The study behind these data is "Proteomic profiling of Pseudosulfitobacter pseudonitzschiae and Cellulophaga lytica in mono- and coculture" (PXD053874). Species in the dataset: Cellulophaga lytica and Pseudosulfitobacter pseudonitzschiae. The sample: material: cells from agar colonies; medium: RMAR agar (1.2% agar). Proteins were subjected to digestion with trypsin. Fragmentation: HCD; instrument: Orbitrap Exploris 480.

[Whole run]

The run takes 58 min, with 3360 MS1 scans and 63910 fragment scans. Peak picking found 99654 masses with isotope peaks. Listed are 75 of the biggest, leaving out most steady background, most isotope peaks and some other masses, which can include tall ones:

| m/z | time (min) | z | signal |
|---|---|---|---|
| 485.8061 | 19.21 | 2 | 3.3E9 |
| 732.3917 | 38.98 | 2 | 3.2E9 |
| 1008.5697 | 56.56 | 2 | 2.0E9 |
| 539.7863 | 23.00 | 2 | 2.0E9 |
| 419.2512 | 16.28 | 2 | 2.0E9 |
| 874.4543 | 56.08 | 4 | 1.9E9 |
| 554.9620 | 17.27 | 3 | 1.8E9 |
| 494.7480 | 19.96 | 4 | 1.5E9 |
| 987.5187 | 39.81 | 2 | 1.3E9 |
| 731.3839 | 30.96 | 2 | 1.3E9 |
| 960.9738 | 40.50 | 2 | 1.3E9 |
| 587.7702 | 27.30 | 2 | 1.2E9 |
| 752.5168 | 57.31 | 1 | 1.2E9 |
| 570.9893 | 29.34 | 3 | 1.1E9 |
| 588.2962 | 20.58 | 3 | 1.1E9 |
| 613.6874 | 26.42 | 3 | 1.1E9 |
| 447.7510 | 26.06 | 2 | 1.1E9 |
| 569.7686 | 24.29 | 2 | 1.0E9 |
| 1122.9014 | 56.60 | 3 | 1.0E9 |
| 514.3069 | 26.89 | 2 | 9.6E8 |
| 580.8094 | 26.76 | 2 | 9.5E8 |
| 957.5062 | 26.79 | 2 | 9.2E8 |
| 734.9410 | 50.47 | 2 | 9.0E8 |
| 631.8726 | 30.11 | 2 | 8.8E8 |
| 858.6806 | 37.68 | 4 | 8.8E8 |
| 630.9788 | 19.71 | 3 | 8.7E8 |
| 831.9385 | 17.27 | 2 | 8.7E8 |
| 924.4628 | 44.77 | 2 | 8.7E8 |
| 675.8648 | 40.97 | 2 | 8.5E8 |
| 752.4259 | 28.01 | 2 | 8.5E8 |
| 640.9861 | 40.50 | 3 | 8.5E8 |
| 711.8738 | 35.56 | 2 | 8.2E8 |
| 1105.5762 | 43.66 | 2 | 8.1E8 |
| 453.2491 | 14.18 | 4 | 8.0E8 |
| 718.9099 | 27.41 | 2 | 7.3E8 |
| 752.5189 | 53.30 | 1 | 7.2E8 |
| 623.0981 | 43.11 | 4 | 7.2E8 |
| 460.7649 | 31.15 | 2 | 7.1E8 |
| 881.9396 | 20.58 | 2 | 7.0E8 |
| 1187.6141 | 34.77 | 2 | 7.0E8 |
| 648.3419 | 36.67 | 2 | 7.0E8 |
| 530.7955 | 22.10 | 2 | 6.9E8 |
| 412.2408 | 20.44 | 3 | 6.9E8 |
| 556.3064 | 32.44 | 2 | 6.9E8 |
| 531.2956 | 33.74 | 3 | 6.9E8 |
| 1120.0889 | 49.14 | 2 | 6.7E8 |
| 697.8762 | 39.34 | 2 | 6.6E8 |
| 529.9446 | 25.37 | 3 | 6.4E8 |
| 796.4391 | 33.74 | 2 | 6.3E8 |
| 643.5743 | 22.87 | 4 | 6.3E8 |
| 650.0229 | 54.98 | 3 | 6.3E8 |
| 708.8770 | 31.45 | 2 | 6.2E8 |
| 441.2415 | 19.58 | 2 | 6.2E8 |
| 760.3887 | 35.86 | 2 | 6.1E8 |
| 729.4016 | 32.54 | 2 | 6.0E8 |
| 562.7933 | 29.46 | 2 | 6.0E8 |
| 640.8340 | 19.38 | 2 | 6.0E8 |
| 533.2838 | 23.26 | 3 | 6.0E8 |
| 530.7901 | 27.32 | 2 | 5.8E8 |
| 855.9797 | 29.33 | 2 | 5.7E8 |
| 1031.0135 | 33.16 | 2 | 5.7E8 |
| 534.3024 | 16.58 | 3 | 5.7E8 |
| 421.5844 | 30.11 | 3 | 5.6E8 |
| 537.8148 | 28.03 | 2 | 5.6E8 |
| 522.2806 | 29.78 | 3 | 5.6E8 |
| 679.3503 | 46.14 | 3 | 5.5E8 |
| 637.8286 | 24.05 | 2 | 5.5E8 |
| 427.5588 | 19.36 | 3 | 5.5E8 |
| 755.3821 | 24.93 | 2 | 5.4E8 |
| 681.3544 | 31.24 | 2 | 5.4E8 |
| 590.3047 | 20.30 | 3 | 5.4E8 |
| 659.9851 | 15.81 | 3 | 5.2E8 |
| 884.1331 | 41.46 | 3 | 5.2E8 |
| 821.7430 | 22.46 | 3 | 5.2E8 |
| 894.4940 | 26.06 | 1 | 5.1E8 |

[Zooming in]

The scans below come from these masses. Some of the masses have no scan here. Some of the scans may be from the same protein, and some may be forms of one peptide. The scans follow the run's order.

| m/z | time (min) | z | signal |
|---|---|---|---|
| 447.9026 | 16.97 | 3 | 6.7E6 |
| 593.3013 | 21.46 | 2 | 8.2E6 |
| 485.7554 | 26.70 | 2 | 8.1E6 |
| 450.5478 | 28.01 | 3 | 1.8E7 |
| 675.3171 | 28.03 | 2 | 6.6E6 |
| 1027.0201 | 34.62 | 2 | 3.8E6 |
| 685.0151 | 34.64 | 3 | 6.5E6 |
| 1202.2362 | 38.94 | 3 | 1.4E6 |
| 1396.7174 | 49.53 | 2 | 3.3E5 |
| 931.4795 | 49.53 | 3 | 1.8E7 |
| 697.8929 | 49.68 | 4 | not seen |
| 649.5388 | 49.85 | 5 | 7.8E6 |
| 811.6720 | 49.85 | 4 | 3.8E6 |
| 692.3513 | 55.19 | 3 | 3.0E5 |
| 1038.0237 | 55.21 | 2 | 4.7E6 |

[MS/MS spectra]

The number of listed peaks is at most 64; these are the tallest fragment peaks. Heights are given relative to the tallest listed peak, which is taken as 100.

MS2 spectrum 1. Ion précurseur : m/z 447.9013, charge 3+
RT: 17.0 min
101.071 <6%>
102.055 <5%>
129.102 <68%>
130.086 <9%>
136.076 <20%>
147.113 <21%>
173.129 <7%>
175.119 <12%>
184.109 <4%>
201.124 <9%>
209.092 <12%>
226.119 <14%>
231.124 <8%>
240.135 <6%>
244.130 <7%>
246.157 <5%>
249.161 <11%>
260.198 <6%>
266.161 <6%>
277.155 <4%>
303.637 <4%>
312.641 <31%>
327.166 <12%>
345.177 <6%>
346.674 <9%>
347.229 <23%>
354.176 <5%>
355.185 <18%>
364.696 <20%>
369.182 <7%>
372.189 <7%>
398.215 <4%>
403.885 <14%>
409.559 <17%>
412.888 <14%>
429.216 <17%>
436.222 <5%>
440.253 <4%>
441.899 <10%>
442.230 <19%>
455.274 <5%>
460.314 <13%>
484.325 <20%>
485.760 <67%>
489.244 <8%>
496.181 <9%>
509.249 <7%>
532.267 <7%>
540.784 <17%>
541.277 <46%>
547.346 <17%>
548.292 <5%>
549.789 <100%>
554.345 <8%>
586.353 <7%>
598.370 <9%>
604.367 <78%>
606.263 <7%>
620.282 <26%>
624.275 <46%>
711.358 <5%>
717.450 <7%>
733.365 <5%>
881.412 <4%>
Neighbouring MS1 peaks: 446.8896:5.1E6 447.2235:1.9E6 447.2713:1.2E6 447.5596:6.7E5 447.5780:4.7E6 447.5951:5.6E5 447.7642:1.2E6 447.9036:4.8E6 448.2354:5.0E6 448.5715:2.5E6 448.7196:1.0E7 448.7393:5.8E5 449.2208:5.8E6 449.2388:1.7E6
Ranking: {"DKQLEYSFRR": 0.99}
Protein: Haloacid dehalogenase, type II (Celly_0377, F0RI86)
Peak annotations: 101.071 = imm(Q), 102.055 = imm(E), 136.076 = imm(Y), 175.119 = y1, 226.119 = b2-18, 244.130 = b2, 354.176 = b3-18, 364.696 = y5^2, 372.189 = b3, 409.559 = y9^3, 429.216 = y6^2, 441.899 = precursor-18^3, 442.230 = precursor-17^3, 485.760 = y7^2, 540.784 = y8-18^2, 541.277 = y8-17^2, 548.292 = y4-17, 549.789 = y8^2, 711.358 = y5-17

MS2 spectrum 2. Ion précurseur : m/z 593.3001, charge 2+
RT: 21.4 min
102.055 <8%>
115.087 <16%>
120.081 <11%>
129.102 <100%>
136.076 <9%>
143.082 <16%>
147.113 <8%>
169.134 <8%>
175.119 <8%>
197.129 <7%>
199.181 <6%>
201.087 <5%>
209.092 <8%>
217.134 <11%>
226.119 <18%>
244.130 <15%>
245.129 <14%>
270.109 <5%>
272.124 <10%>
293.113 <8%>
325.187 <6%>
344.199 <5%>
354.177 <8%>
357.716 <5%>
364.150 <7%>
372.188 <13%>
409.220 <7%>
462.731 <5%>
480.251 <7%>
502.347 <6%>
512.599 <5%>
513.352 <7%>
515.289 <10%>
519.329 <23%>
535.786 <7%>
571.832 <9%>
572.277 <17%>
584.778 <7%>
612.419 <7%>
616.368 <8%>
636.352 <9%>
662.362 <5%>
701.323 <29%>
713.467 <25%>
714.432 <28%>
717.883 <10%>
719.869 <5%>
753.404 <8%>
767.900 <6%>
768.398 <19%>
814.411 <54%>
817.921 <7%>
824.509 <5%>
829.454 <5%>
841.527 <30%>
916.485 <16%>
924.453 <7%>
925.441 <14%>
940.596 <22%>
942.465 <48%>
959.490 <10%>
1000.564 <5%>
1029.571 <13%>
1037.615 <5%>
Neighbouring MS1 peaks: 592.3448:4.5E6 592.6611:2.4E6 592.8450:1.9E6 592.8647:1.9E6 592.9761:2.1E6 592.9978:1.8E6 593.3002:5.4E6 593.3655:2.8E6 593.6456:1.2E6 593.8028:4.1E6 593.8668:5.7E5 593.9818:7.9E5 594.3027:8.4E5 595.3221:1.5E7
Compared with scan 1, this peptide measures about 156.10 Da lighter. Recurring here: that scan's b2, b3 and y1.
Ranking: {"DKQLEYSFR": 0.99}
Protein: Haloacid dehalogenase, type II (Celly_0377, F0RI86)
Peak annotations: 102.055 = imm(E), 120.081 = imm(F), 136.076 = imm(Y), 175.119 = y1, 226.119 = b2-18, 244.130 = b2, 354.177 = b3-18, 372.188 = b3, 409.220 = y3, 462.731 = y7-18^2, 535.786 = y8^2, 701.323 = y5, 814.411 = y6, 924.453 = y7-18, 925.441 = y7-17, 942.465 = y7
Probable second peptide in the scan: FPVQTVIRPK (2+), giving 147.113 = y1, 245.129 = b2, 344.199 = b3, 513.352 = y4, 612.419 = y5, 713.467 = y6, 841.527 = y7, 940.596 = y8

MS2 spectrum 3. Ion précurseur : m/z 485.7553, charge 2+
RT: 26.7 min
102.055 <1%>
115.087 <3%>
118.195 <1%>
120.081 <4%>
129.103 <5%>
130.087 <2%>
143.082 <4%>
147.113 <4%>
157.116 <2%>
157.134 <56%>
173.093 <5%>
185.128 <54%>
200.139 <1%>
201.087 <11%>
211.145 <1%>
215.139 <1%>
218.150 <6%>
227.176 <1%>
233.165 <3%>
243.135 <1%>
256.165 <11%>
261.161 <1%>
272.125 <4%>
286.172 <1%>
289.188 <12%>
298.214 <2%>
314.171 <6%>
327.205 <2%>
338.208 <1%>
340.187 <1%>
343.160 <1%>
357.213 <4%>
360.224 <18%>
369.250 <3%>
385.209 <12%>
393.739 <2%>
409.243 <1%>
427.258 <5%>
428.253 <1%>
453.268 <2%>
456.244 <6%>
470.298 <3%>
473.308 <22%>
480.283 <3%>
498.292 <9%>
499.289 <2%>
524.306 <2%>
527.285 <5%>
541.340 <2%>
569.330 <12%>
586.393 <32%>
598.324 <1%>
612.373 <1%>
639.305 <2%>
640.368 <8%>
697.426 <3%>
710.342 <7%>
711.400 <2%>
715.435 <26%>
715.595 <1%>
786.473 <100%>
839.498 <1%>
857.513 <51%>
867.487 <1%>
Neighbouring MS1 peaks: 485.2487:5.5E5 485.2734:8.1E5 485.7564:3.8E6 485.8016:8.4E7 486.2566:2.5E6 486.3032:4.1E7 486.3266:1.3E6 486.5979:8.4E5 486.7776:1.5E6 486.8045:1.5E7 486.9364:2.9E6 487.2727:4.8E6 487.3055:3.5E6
Ranking: {"LFAFSNGSK": 0.25, "another sequence or form": 0.75}
Protein: Haloacid dehalogenase, type II (Celly_0377, F0RI86), if the peptide is right
Peak annotations: 120.081 = imm(F), 129.103 = y1-18, 130.087 = y1-17, 147.113 = y1, 233.165 = a2, 261.161 = b2, 639.305 = y6, 710.342 = y7

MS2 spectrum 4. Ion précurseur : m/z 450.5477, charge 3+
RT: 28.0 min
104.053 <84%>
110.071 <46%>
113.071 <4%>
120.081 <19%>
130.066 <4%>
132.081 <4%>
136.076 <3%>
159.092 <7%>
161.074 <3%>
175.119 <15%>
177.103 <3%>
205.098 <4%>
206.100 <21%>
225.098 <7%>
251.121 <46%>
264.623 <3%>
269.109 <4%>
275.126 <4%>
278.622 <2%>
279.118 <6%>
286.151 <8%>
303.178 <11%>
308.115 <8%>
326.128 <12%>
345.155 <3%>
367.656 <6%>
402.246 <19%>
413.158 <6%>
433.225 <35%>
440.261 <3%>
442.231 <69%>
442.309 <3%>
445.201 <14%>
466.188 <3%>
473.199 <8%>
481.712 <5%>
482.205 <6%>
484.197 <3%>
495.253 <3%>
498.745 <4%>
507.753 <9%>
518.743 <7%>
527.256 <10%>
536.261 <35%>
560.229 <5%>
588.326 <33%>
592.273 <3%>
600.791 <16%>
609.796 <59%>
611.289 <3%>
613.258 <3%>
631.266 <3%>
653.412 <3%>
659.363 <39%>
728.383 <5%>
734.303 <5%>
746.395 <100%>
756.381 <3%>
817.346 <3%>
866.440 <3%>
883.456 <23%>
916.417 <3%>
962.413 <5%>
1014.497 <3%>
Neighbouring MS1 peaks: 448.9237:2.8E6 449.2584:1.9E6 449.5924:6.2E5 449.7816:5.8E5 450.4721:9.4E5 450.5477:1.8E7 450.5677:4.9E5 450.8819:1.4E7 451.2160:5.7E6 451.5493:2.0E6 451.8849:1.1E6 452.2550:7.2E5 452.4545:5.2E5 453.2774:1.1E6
Ranking: {"MFGMHSAWVQR": 0.99}
Protein: Haloacid dehalogenase, type II (Celly_0377, F0RI86)
Peak annotations: 104.053 = imm(M), 110.071 = imm(H), 120.081 = imm(F), 159.092 = imm(W), 175.119 = y1, 177.103 = internal FG-28, 205.098 = internal FG, 225.098 = internal HS, 251.121 = a2, 269.109 = internal MH, 279.118 = b2, 286.151 = y2-17, 303.178 = y2, 326.128 = internal GMH, 345.155 = internal SAW, 402.246 = y3, 413.158 = internal GMHS, 433.225 = y7-18^2, 442.231 = y7^2, 473.199 = internal FGMH, 498.745 = y8-18^2, 507.753 = y8^2, 527.256 = y9-18^2, 536.261 = y9^2, 588.326 = y4, 600.791 = y10-18^2, 609.796 = y10^2, 659.363 = y5, 728.383 = y6-18, 746.395 = y6, 883.456 = y7, 1014.497 = y8

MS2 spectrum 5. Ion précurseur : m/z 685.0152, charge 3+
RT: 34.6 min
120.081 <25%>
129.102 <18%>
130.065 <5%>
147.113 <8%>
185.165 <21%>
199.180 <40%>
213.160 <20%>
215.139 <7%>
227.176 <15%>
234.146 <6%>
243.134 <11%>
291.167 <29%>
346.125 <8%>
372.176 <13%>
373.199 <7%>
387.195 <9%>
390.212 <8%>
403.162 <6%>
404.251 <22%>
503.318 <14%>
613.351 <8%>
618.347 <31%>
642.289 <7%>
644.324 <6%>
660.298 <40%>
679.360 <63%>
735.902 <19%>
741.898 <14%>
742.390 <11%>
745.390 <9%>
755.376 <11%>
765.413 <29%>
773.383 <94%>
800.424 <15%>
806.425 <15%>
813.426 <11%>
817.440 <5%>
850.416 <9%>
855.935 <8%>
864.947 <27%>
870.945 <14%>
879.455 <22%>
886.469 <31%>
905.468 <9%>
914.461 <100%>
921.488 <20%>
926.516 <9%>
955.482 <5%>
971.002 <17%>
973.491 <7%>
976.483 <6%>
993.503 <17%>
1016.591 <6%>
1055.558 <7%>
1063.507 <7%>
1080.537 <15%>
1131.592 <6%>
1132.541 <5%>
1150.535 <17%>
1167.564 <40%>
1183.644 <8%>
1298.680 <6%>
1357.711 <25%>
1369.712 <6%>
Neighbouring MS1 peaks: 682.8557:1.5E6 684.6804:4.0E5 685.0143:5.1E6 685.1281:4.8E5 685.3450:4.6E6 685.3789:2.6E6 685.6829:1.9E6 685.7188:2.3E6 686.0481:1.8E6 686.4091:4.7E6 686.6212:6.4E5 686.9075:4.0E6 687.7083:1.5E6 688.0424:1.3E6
Ranking: {"KEESWLISSNNFDVIGSK": 0.99}
Protein: Haloacid dehalogenase, type II (Celly_0377, F0RI86)
Peak annotations: 120.081 = imm(F), 129.102 = y1-18, 147.113 = y1, 185.165 = internal VI-28, 199.180 = internal LI-28, 213.160 = internal VI, 227.176 = internal LI, 234.146 = y2, 291.167 = y3, 346.125 = internal EES, 403.162 = internal ESW, 404.251 = y4, 503.318 = y5, 618.347 = y6, 642.289 = b5-18, 660.298 = b5, 745.390 = a6, 755.376 = b6-18, 765.413 = y7, 773.383 = b6, 879.455 = y8, 886.469 = b7, 955.482 = b8-18, 973.491 = b8, 976.483 = y9-17, 993.503 = y9, 1063.507 = y10-17, 1080.537 = y10, 1150.535 = y11-17, 1167.564 = y11

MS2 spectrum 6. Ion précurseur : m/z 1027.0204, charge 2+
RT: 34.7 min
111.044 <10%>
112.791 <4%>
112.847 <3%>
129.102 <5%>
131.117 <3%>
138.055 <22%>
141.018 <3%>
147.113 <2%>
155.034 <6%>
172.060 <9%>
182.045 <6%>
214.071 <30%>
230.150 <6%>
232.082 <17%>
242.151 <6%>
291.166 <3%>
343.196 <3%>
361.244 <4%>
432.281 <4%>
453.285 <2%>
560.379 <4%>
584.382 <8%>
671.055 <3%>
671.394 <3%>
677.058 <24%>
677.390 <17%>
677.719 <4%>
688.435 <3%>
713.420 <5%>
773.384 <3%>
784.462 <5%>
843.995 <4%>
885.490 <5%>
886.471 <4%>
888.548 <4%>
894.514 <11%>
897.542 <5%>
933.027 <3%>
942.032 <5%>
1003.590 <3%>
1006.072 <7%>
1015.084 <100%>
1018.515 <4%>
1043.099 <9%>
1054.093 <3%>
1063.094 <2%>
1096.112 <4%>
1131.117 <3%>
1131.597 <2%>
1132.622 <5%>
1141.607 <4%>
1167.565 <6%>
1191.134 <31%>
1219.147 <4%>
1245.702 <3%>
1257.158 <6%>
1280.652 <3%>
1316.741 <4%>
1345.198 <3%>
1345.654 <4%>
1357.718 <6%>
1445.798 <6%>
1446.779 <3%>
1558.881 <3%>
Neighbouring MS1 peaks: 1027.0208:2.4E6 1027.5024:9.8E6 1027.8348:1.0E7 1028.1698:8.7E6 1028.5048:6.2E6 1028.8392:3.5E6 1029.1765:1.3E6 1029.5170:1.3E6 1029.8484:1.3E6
The same neutral mass as scan 5, in a different charge state and at about the same time. The peaks in common include scan 5's b6, b7, y1, y3 and y11.
Ranking: {"KEESWLISSNNFDVIGSK": 0.60, "another sequence or form": 0.40}
Protein: Haloacid dehalogenase, type II (Celly_0377, F0RI86), if the peptide is right
Peak annotations: 129.102 = y1-18, 147.113 = y1, 230.150 = a2, 291.166 = y3, 773.384 = b6, 886.471 = b7, 1167.565 = y11, 1280.652 = y12

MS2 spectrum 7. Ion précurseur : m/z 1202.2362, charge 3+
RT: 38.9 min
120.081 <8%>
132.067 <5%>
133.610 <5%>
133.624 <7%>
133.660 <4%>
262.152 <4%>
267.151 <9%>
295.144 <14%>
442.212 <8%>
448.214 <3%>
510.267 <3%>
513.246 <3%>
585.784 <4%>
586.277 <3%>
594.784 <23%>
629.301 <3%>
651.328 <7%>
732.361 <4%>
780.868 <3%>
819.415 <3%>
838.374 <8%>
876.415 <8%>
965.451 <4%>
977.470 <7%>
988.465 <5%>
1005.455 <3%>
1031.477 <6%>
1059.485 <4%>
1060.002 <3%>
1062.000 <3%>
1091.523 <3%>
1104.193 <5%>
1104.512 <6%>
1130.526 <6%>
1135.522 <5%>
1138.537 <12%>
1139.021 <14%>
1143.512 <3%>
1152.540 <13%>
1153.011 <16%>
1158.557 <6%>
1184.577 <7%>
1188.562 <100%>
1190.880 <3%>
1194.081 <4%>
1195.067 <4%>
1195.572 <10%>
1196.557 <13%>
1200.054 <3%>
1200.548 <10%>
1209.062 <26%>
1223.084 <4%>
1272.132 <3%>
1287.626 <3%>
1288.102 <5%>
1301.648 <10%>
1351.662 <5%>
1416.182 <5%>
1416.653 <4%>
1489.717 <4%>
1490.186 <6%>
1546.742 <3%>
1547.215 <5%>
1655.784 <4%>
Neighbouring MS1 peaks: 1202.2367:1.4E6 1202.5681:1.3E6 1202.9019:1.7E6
Ranking: none found

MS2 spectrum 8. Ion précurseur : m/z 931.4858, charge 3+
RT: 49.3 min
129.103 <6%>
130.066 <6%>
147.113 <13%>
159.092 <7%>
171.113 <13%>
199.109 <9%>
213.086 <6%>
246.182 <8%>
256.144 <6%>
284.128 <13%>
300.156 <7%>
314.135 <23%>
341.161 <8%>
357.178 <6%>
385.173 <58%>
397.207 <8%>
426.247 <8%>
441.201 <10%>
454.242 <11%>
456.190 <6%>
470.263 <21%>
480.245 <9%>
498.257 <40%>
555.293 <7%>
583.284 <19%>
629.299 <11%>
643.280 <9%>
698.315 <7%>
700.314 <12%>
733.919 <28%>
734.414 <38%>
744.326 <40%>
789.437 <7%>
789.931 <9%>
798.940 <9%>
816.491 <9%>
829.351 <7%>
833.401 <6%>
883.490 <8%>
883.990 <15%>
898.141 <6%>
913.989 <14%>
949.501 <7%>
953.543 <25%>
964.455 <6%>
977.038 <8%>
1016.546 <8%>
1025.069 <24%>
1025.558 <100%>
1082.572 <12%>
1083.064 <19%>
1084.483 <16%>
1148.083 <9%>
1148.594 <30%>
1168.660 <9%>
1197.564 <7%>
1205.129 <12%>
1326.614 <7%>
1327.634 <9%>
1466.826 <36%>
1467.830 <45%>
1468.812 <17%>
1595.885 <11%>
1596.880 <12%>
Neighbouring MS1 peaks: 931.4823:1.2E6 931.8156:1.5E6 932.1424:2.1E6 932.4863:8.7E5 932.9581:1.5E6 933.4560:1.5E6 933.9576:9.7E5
Ranking: {"TPDAIMDPWGIEPTTTIHNLTELVK": 0.90}
Protein: Haloacid dehalogenase, type II (Celly_0377, F0RI86)
Peak annotations: 129.103 = y1-18, 147.113 = y1, 159.092 = imm(W), 171.113 = a2, 199.109 = b2, 213.086 = internal PD, 246.182 = y2, 284.128 = internal PDA, 300.156 = internal DAI, 314.135 = b3, 341.161 = internal PWG, 357.178 = a4, 385.173 = b4, 397.207 = internal PDAI, 456.190 = internal DPWG, 470.263 = a5, 480.245 = b5-18, 498.257 = b5, 629.299 = b6, 643.280 = internal PDAIMD, 733.919 = y13^2, 734.414 = y13^2+i, 744.326 = b7, 789.437 = y14-18^2, 789.931 = y14-17^2, 816.491 = y7, 883.490 = y16^2, 883.990 = y16^2+i, 953.543 = y8, 1016.546 = y18-17^2, 1025.069 = y18^2, 1082.572 = y19^2, 1083.064 = y19^2+i, 1084.483 = b10, 1148.083 = y20^2, 1197.564 = b11, 1326.614 = b12, 1466.826 = y13, 1467.830 = y13+i, 1595.885 = y14, 1596.880 = y14+i

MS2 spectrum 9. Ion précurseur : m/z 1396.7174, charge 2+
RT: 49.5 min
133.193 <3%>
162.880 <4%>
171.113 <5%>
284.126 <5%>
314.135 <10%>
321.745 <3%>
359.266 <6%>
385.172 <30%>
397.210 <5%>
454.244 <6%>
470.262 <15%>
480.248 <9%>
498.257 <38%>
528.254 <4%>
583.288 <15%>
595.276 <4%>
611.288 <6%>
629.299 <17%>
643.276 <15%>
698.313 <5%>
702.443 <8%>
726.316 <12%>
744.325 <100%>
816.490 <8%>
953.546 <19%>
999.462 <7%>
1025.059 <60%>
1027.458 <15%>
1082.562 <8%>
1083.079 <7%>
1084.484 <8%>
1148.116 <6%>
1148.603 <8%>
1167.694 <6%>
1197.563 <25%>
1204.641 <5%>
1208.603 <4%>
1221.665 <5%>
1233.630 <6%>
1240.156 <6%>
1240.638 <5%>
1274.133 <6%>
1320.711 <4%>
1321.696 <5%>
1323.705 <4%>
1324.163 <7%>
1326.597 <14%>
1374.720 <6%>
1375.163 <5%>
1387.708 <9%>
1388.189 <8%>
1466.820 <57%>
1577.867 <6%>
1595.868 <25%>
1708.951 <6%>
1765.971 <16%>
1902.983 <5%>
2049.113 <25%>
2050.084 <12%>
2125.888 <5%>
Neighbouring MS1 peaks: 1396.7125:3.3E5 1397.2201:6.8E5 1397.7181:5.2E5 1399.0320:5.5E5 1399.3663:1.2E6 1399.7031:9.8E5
Same neutral mass as scan 8, at another charge and at about the same time. The peaks in common include that scan's b11, b12, y7, y8, y13, y14, y18^2 and y19^2.
Ranking: {"TPDAIMDPWGIEPTTTIHNLTELVK": 0.99}
Protein: Haloacid dehalogenase, type II (Celly_0377, F0RI86)
Peak annotations: 171.113 = a2, 284.126 = internal PDA, 314.135 = b3, 359.266 = y3, 385.172 = b4, 397.210 = internal PDAI, 454.244 = internal PWGI, 470.262 = a5, 480.248 = b5-18, 498.257 = b5, 528.254 = internal PDAIM, 583.288 = internal PWGIE, 611.288 = b6-18, 629.299 = b6, 643.276 = internal PDAIMD, 702.443 = y6, 726.316 = b7-18, 744.325 = b7, 816.490 = y7, 953.546 = y8, 999.462 = a9, 1025.059 = y18^2, 1027.458 = b9, 1082.562 = y19^2, 1084.484 = b10, 1167.694 = y10, 1197.563 = b11, 1204.641 = y21^2, 1240.156 = y22^2, 1274.133 = b23^2, 1326.597 = b12, 1387.708 = precursor-18^2, 1388.189 = precursor-17^2, 1466.820 = y13, 1577.867 = y14-18, 1595.868 = y14, 1708.951 = y15, 1765.971 = y16, 2049.113 = y18

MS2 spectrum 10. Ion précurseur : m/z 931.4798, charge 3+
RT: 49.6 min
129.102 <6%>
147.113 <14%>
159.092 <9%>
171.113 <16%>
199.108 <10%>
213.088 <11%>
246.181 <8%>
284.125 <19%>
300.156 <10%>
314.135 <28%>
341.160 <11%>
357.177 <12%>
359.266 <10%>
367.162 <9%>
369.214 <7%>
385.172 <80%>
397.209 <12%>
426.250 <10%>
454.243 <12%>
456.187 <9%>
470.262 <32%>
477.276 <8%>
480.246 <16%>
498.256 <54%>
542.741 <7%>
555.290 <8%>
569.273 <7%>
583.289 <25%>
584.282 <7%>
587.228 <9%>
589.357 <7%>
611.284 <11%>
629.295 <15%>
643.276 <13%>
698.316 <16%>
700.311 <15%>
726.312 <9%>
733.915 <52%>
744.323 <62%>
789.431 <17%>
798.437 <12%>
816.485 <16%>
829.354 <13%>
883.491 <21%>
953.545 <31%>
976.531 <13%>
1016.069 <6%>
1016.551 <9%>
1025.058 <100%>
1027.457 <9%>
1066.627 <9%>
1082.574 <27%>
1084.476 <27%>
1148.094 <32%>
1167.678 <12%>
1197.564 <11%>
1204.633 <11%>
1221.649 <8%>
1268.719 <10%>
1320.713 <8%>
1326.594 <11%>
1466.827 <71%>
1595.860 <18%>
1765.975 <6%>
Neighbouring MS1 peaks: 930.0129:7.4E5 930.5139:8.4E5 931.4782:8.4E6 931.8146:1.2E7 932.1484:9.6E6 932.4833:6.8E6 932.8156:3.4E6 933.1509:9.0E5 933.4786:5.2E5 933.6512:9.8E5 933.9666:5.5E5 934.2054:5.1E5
Same neutral mass as scan 9, at another charge and at about the same time. Shared peaks include scan 9's y8, y10, y13, y14, y16, y18^2, y19^2 and y21^2.
Ranking: {"TPDAIMDPWGIEPTTTIHNLTELVK": 0.98}
Protein: Haloacid dehalogenase, type II (Celly_0377, F0RI86)
Peak annotations: 129.102 = y1-18, 147.113 = y1, 159.092 = imm(W), 171.113 = a2, 199.108 = b2, 213.088 = internal PD, 246.181 = y2, 284.125 = internal PDA, 300.156 = internal DAI, 314.135 = b3, 341.160 = internal PWG, 357.177 = a4, 359.266 = y3, 367.162 = b4-18, 385.172 = b4, 397.209 = internal PDAI, 454.243 = internal PWGI, 456.187 = internal DPWG, 470.262 = a5, 477.276 = y8^2, 480.246 = b5-18, 498.256 = b5, 583.289 = internal PWGIE, 589.357 = y5, 611.284 = b6-18, 629.295 = b6, 643.276 = internal PDAIMD, 726.312 = b7-18, 733.915 = y13^2, 744.323 = b7, 789.431 = y14-18^2, 798.437 = y14^2, 816.485 = y7, 883.491 = y16^2, 953.545 = y8, 976.531 = y17^2, 1016.551 = y18-17^2, 1025.058 = y18^2, 1027.457 = b9, 1066.627 = y9, 1082.574 = y19^2, 1084.476 = b10, 1148.094 = y20^2, 1167.678 = y10, 1197.564 = b11, 1204.633 = y21^2, 1268.719 = y11, 1326.594 = b12, 1466.827 = y13, 1595.860 = y14, 1765.975 = y16

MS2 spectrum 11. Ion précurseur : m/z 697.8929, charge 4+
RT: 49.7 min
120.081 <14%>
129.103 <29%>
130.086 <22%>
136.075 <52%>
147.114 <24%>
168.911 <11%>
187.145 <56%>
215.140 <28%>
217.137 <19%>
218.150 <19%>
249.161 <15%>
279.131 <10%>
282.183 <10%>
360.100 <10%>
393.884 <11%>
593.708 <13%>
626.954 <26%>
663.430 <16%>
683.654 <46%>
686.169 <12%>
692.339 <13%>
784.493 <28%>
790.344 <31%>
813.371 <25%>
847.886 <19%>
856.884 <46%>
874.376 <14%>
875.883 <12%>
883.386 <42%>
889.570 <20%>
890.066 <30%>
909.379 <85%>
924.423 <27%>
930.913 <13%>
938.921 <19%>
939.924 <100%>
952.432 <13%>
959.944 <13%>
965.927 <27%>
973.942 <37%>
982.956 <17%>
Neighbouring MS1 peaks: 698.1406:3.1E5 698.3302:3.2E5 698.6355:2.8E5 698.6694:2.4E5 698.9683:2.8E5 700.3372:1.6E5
Ranking: unassigned

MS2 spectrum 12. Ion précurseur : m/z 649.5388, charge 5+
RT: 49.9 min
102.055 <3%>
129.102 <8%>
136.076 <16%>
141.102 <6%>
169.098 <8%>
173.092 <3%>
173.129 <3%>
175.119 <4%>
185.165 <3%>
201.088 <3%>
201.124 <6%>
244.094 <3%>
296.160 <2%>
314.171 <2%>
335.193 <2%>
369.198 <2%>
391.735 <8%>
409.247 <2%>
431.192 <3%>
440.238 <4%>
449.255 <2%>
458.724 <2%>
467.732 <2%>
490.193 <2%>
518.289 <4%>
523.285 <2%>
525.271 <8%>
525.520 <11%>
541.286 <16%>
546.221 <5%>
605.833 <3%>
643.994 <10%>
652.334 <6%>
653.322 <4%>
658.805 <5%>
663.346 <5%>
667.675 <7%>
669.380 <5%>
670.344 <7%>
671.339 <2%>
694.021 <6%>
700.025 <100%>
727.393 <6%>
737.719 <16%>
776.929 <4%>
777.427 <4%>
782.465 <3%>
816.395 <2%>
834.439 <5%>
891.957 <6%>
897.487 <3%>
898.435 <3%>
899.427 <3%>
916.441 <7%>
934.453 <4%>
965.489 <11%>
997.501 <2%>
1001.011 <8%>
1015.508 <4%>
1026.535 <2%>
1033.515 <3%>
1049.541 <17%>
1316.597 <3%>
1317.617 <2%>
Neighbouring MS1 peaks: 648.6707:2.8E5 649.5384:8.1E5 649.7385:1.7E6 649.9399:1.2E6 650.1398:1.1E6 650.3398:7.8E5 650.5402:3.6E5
Ranking: {"EALLNEYTVLPAFDDVKDALEDLKTAGHR": 0.99}
Protein: Haloacid dehalogenase, type II (Celly_0377, F0RI86)
Peak annotations: 102.055 = a1, 136.076 = imm(Y), 141.102 = internal PA-28, 169.098 = internal PA, 173.092 = a2, 173.129 = internal TV-28, 175.119 = y1, 201.088 = b2, 201.124 = internal TV, 244.094 = internal NE, 296.160 = b3-18, 314.171 = b3, 335.193 = y6^2, 369.198 = y3, 391.735 = y7^2, 409.247 = b4-18, 431.192 = internal PAFD, 440.238 = y4, 449.255 = y8^2, 518.289 = y14^3, 523.285 = b5-18, 541.286 = y5, 546.221 = internal PAFDD, 605.833 = y11^2, 643.994 = y17^3, 652.334 = b6-18, 653.322 = b6-17, 663.346 = y12^2, 667.675 = y18^3, 669.380 = y6, 670.344 = b6, 700.025 = y19^3, 727.393 = y13^2, 737.719 = y20^3, 776.929 = y14^2, 777.427 = y14^2+i, 782.465 = y7, 834.439 = y15^2, 891.957 = y16^2, 897.487 = y8, 916.441 = b8-18, 934.453 = b8, 965.489 = y17^2, 1001.011 = y18^2, 1015.508 = b9-18, 1026.535 = y9, 1033.515 = b9, 1049.541 = y19^2

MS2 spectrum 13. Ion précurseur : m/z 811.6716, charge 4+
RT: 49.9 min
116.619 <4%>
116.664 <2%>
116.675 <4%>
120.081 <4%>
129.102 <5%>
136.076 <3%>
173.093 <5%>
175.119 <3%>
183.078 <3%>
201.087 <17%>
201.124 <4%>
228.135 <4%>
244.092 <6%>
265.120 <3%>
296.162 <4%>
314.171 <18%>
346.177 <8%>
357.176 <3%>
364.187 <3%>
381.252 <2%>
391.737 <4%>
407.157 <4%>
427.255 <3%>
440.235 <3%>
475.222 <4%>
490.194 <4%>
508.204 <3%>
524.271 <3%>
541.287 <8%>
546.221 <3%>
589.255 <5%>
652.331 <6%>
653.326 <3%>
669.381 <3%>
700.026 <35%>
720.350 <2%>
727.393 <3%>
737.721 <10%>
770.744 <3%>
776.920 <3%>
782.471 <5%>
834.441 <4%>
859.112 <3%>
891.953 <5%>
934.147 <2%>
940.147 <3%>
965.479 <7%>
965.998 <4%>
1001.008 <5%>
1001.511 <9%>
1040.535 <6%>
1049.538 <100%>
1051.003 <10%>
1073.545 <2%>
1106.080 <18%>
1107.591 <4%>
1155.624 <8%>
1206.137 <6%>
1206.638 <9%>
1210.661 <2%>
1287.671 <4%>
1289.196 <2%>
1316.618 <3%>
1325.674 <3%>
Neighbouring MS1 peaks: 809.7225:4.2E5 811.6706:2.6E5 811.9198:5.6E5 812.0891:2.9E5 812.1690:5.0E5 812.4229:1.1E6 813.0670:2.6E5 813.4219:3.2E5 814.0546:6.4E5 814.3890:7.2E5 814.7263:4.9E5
The same neutral mass as scan 12, at another charge and at about the same time. Recurring here: scan 12's y14^2, y15^2, y16^2, y17^2, y18^2, y19^2, y19^3 and y20^3.
Ranking: {"EALLNEYTVLPAFDDVKDALEDLKTAGHR": 0.99}
Protein: Haloacid dehalogenase, type II (Celly_0377, F0RI86)
Peak annotations: 120.081 = imm(F), 136.076 = imm(Y), 173.093 = a2, 175.119 = y1, 183.078 = b2-18, 201.087 = b2, 201.124 = internal TV, 228.135 = internal LN, 244.092 = internal NE, 265.120 = internal YT, 296.162 = b3-18, 314.171 = b3, 346.177 = internal YTV-18, 357.176 = internal LNE, 364.187 = internal YTV, 381.252 = internal VLPA, 391.737 = y7^2, 407.157 = internal NEY, 427.255 = b4, 440.235 = y4, 508.204 = internal NEYT, 524.271 = b5-17, 541.287 = y5, 546.221 = internal PAFDD, 652.331 = b6-18, 653.326 = b6-17, 669.381 = y6, 700.026 = y19^3, 727.393 = y13^2, 737.721 = y20^3, 770.744 = y21^3, 776.920 = y14^2, 782.471 = y7, 834.441 = y15^2, 891.953 = y16^2, 965.479 = y17^2, 1001.008 = y18^2, 1001.511 = y18^2+i, 1040.535 = y19-18^2, 1049.538 = y19^2, 1106.080 = y20^2, 1155.624 = y21^2, 1206.137 = y22^2, 1206.638 = y22^2+i, 1210.661 = y11, 1287.671 = y23^2, 1325.674 = y12

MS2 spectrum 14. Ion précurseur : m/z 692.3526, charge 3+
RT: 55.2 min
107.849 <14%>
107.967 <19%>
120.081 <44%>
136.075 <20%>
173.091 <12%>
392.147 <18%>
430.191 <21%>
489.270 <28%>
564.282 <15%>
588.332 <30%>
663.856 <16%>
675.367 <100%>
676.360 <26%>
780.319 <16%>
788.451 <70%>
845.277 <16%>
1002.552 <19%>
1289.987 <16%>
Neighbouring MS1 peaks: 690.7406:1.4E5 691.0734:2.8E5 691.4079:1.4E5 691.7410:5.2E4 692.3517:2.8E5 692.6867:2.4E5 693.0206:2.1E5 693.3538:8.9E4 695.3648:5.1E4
Ranking: {"TASIFNYFEDVISVENVK": 0.90}
Protein: Haloacid dehalogenase, type II (Celly_0377, F0RI86)
Peak annotations: 120.081 = imm(F), 136.075 = imm(Y), 173.091 = b2, 392.147 = internal FED, 430.191 = internal SVEN, 489.270 = y4, 588.332 = y5, 675.367 = y6, 788.451 = y7, 1002.552 = y9

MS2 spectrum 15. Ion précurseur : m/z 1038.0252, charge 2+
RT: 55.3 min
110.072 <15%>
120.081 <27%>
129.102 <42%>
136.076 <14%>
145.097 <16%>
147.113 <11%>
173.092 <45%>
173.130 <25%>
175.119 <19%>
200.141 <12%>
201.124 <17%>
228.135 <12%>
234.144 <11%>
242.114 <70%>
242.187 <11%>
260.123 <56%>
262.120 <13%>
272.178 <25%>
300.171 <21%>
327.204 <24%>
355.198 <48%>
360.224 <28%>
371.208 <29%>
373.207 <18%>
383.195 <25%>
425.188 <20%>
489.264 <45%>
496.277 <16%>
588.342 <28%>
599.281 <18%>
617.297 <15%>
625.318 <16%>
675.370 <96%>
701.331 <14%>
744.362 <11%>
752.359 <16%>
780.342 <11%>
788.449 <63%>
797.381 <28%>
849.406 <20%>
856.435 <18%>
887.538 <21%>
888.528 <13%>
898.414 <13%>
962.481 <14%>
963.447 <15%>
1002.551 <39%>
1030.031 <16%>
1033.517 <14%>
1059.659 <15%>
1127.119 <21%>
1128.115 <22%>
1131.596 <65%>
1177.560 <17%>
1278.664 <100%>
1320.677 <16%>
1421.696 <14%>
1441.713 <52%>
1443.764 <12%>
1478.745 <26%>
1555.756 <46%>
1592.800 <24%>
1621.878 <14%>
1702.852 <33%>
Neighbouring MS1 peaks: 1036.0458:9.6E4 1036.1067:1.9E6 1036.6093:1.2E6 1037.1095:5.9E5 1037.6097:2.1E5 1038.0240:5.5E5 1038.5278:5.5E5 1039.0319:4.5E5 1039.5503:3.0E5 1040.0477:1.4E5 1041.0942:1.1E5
Same neutral mass as scan 14, in a different charge state and at about the same time. The peaks in common include that scan's b2, y4, y5, y6, y7 and y9.
Ranking: {"TASIFNYFEDVISVENVK": 0.99}
Protein: Haloacid dehalogenase, type II (Celly_0377, F0RI86)
Peak annotations: 120.081 = imm(F), 129.102 = y1-18, 136.076 = imm(Y), 145.097 = a2, 147.113 = y1, 173.092 = b2, 173.130 = internal SI-28, 201.124 = internal SI, 242.114 = b3-18, 260.123 = b3, 262.120 = internal FN, 355.198 = b4-18, 360.224 = y3, 373.207 = b4, 489.264 = y4, 588.342 = y5, 617.297 = b6-17, 675.370 = y6, 780.342 = b7-17, 788.449 = y7, 797.381 = b7, 1002.551 = y9, 1131.596 = y10, 1278.664 = y11, 1441.713 = y12, 1555.756 = y13, 1702.852 = y14

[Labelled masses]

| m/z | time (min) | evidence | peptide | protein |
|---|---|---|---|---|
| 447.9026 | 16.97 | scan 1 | DKQLEYSFRR | Haloacid dehalogenase, type II (F0RI86) |
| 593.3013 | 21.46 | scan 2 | DKQLEYSFR | Haloacid dehalogenase, type II (F0RI86) |
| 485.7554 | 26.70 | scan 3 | LFAFSNGSK (only a guess) | Haloacid dehalogenase, type II (F0RI86), if the peptide is right |
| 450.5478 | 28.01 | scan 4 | MFGMHSAWVQR | Haloacid dehalogenase, type II (F0RI86) |
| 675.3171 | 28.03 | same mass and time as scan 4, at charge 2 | MFGMHSAWVQR | Haloacid dehalogenase, type II (F0RI86) |
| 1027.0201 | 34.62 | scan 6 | KEESWLISSNNFDVIGSK (uncertain) | Haloacid dehalogenase, type II (F0RI86), if the peptide is right |
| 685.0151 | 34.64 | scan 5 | KEESWLISSNNFDVIGSK | Haloacid dehalogenase, type II (F0RI86) |
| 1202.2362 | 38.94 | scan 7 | unlabelled | - |
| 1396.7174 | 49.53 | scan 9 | TPDAIMDPWGIEPTTTIHNLTELVK | Haloacid dehalogenase, type II (F0RI86) |
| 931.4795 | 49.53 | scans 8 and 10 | TPDAIMDPWGIEPTTTIHNLTELVK | Haloacid dehalogenase, type II (F0RI86) |
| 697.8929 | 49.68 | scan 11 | unlabelled | - |
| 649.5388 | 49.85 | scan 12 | EALLNEYTVLPAFDDVKDALEDLKTAGHR | Haloacid dehalogenase, type II (F0RI86) |
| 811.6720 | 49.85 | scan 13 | EALLNEYTVLPAFDDVKDALEDLKTAGHR | Haloacid dehalogenase, type II (F0RI86) |
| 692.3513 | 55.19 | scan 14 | TASIFNYFEDVISVENVK | Haloacid dehalogenase, type II (F0RI86) |
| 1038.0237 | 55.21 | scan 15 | TASIFNYFEDVISVENVK | Haloacid dehalogenase, type II (F0RI86) |

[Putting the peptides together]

- Scans 1, 2, 4, 5, 8, 9, 10, 12, 13, 14 and 15: 7 peptides of Haloacid dehalogenase, type II (Celly_0377, F0RI86). These scans cover residues 41-50, 84-112, 130-147 and 167-220 of its 222 residues. Scans 3 and 6 may belong here too.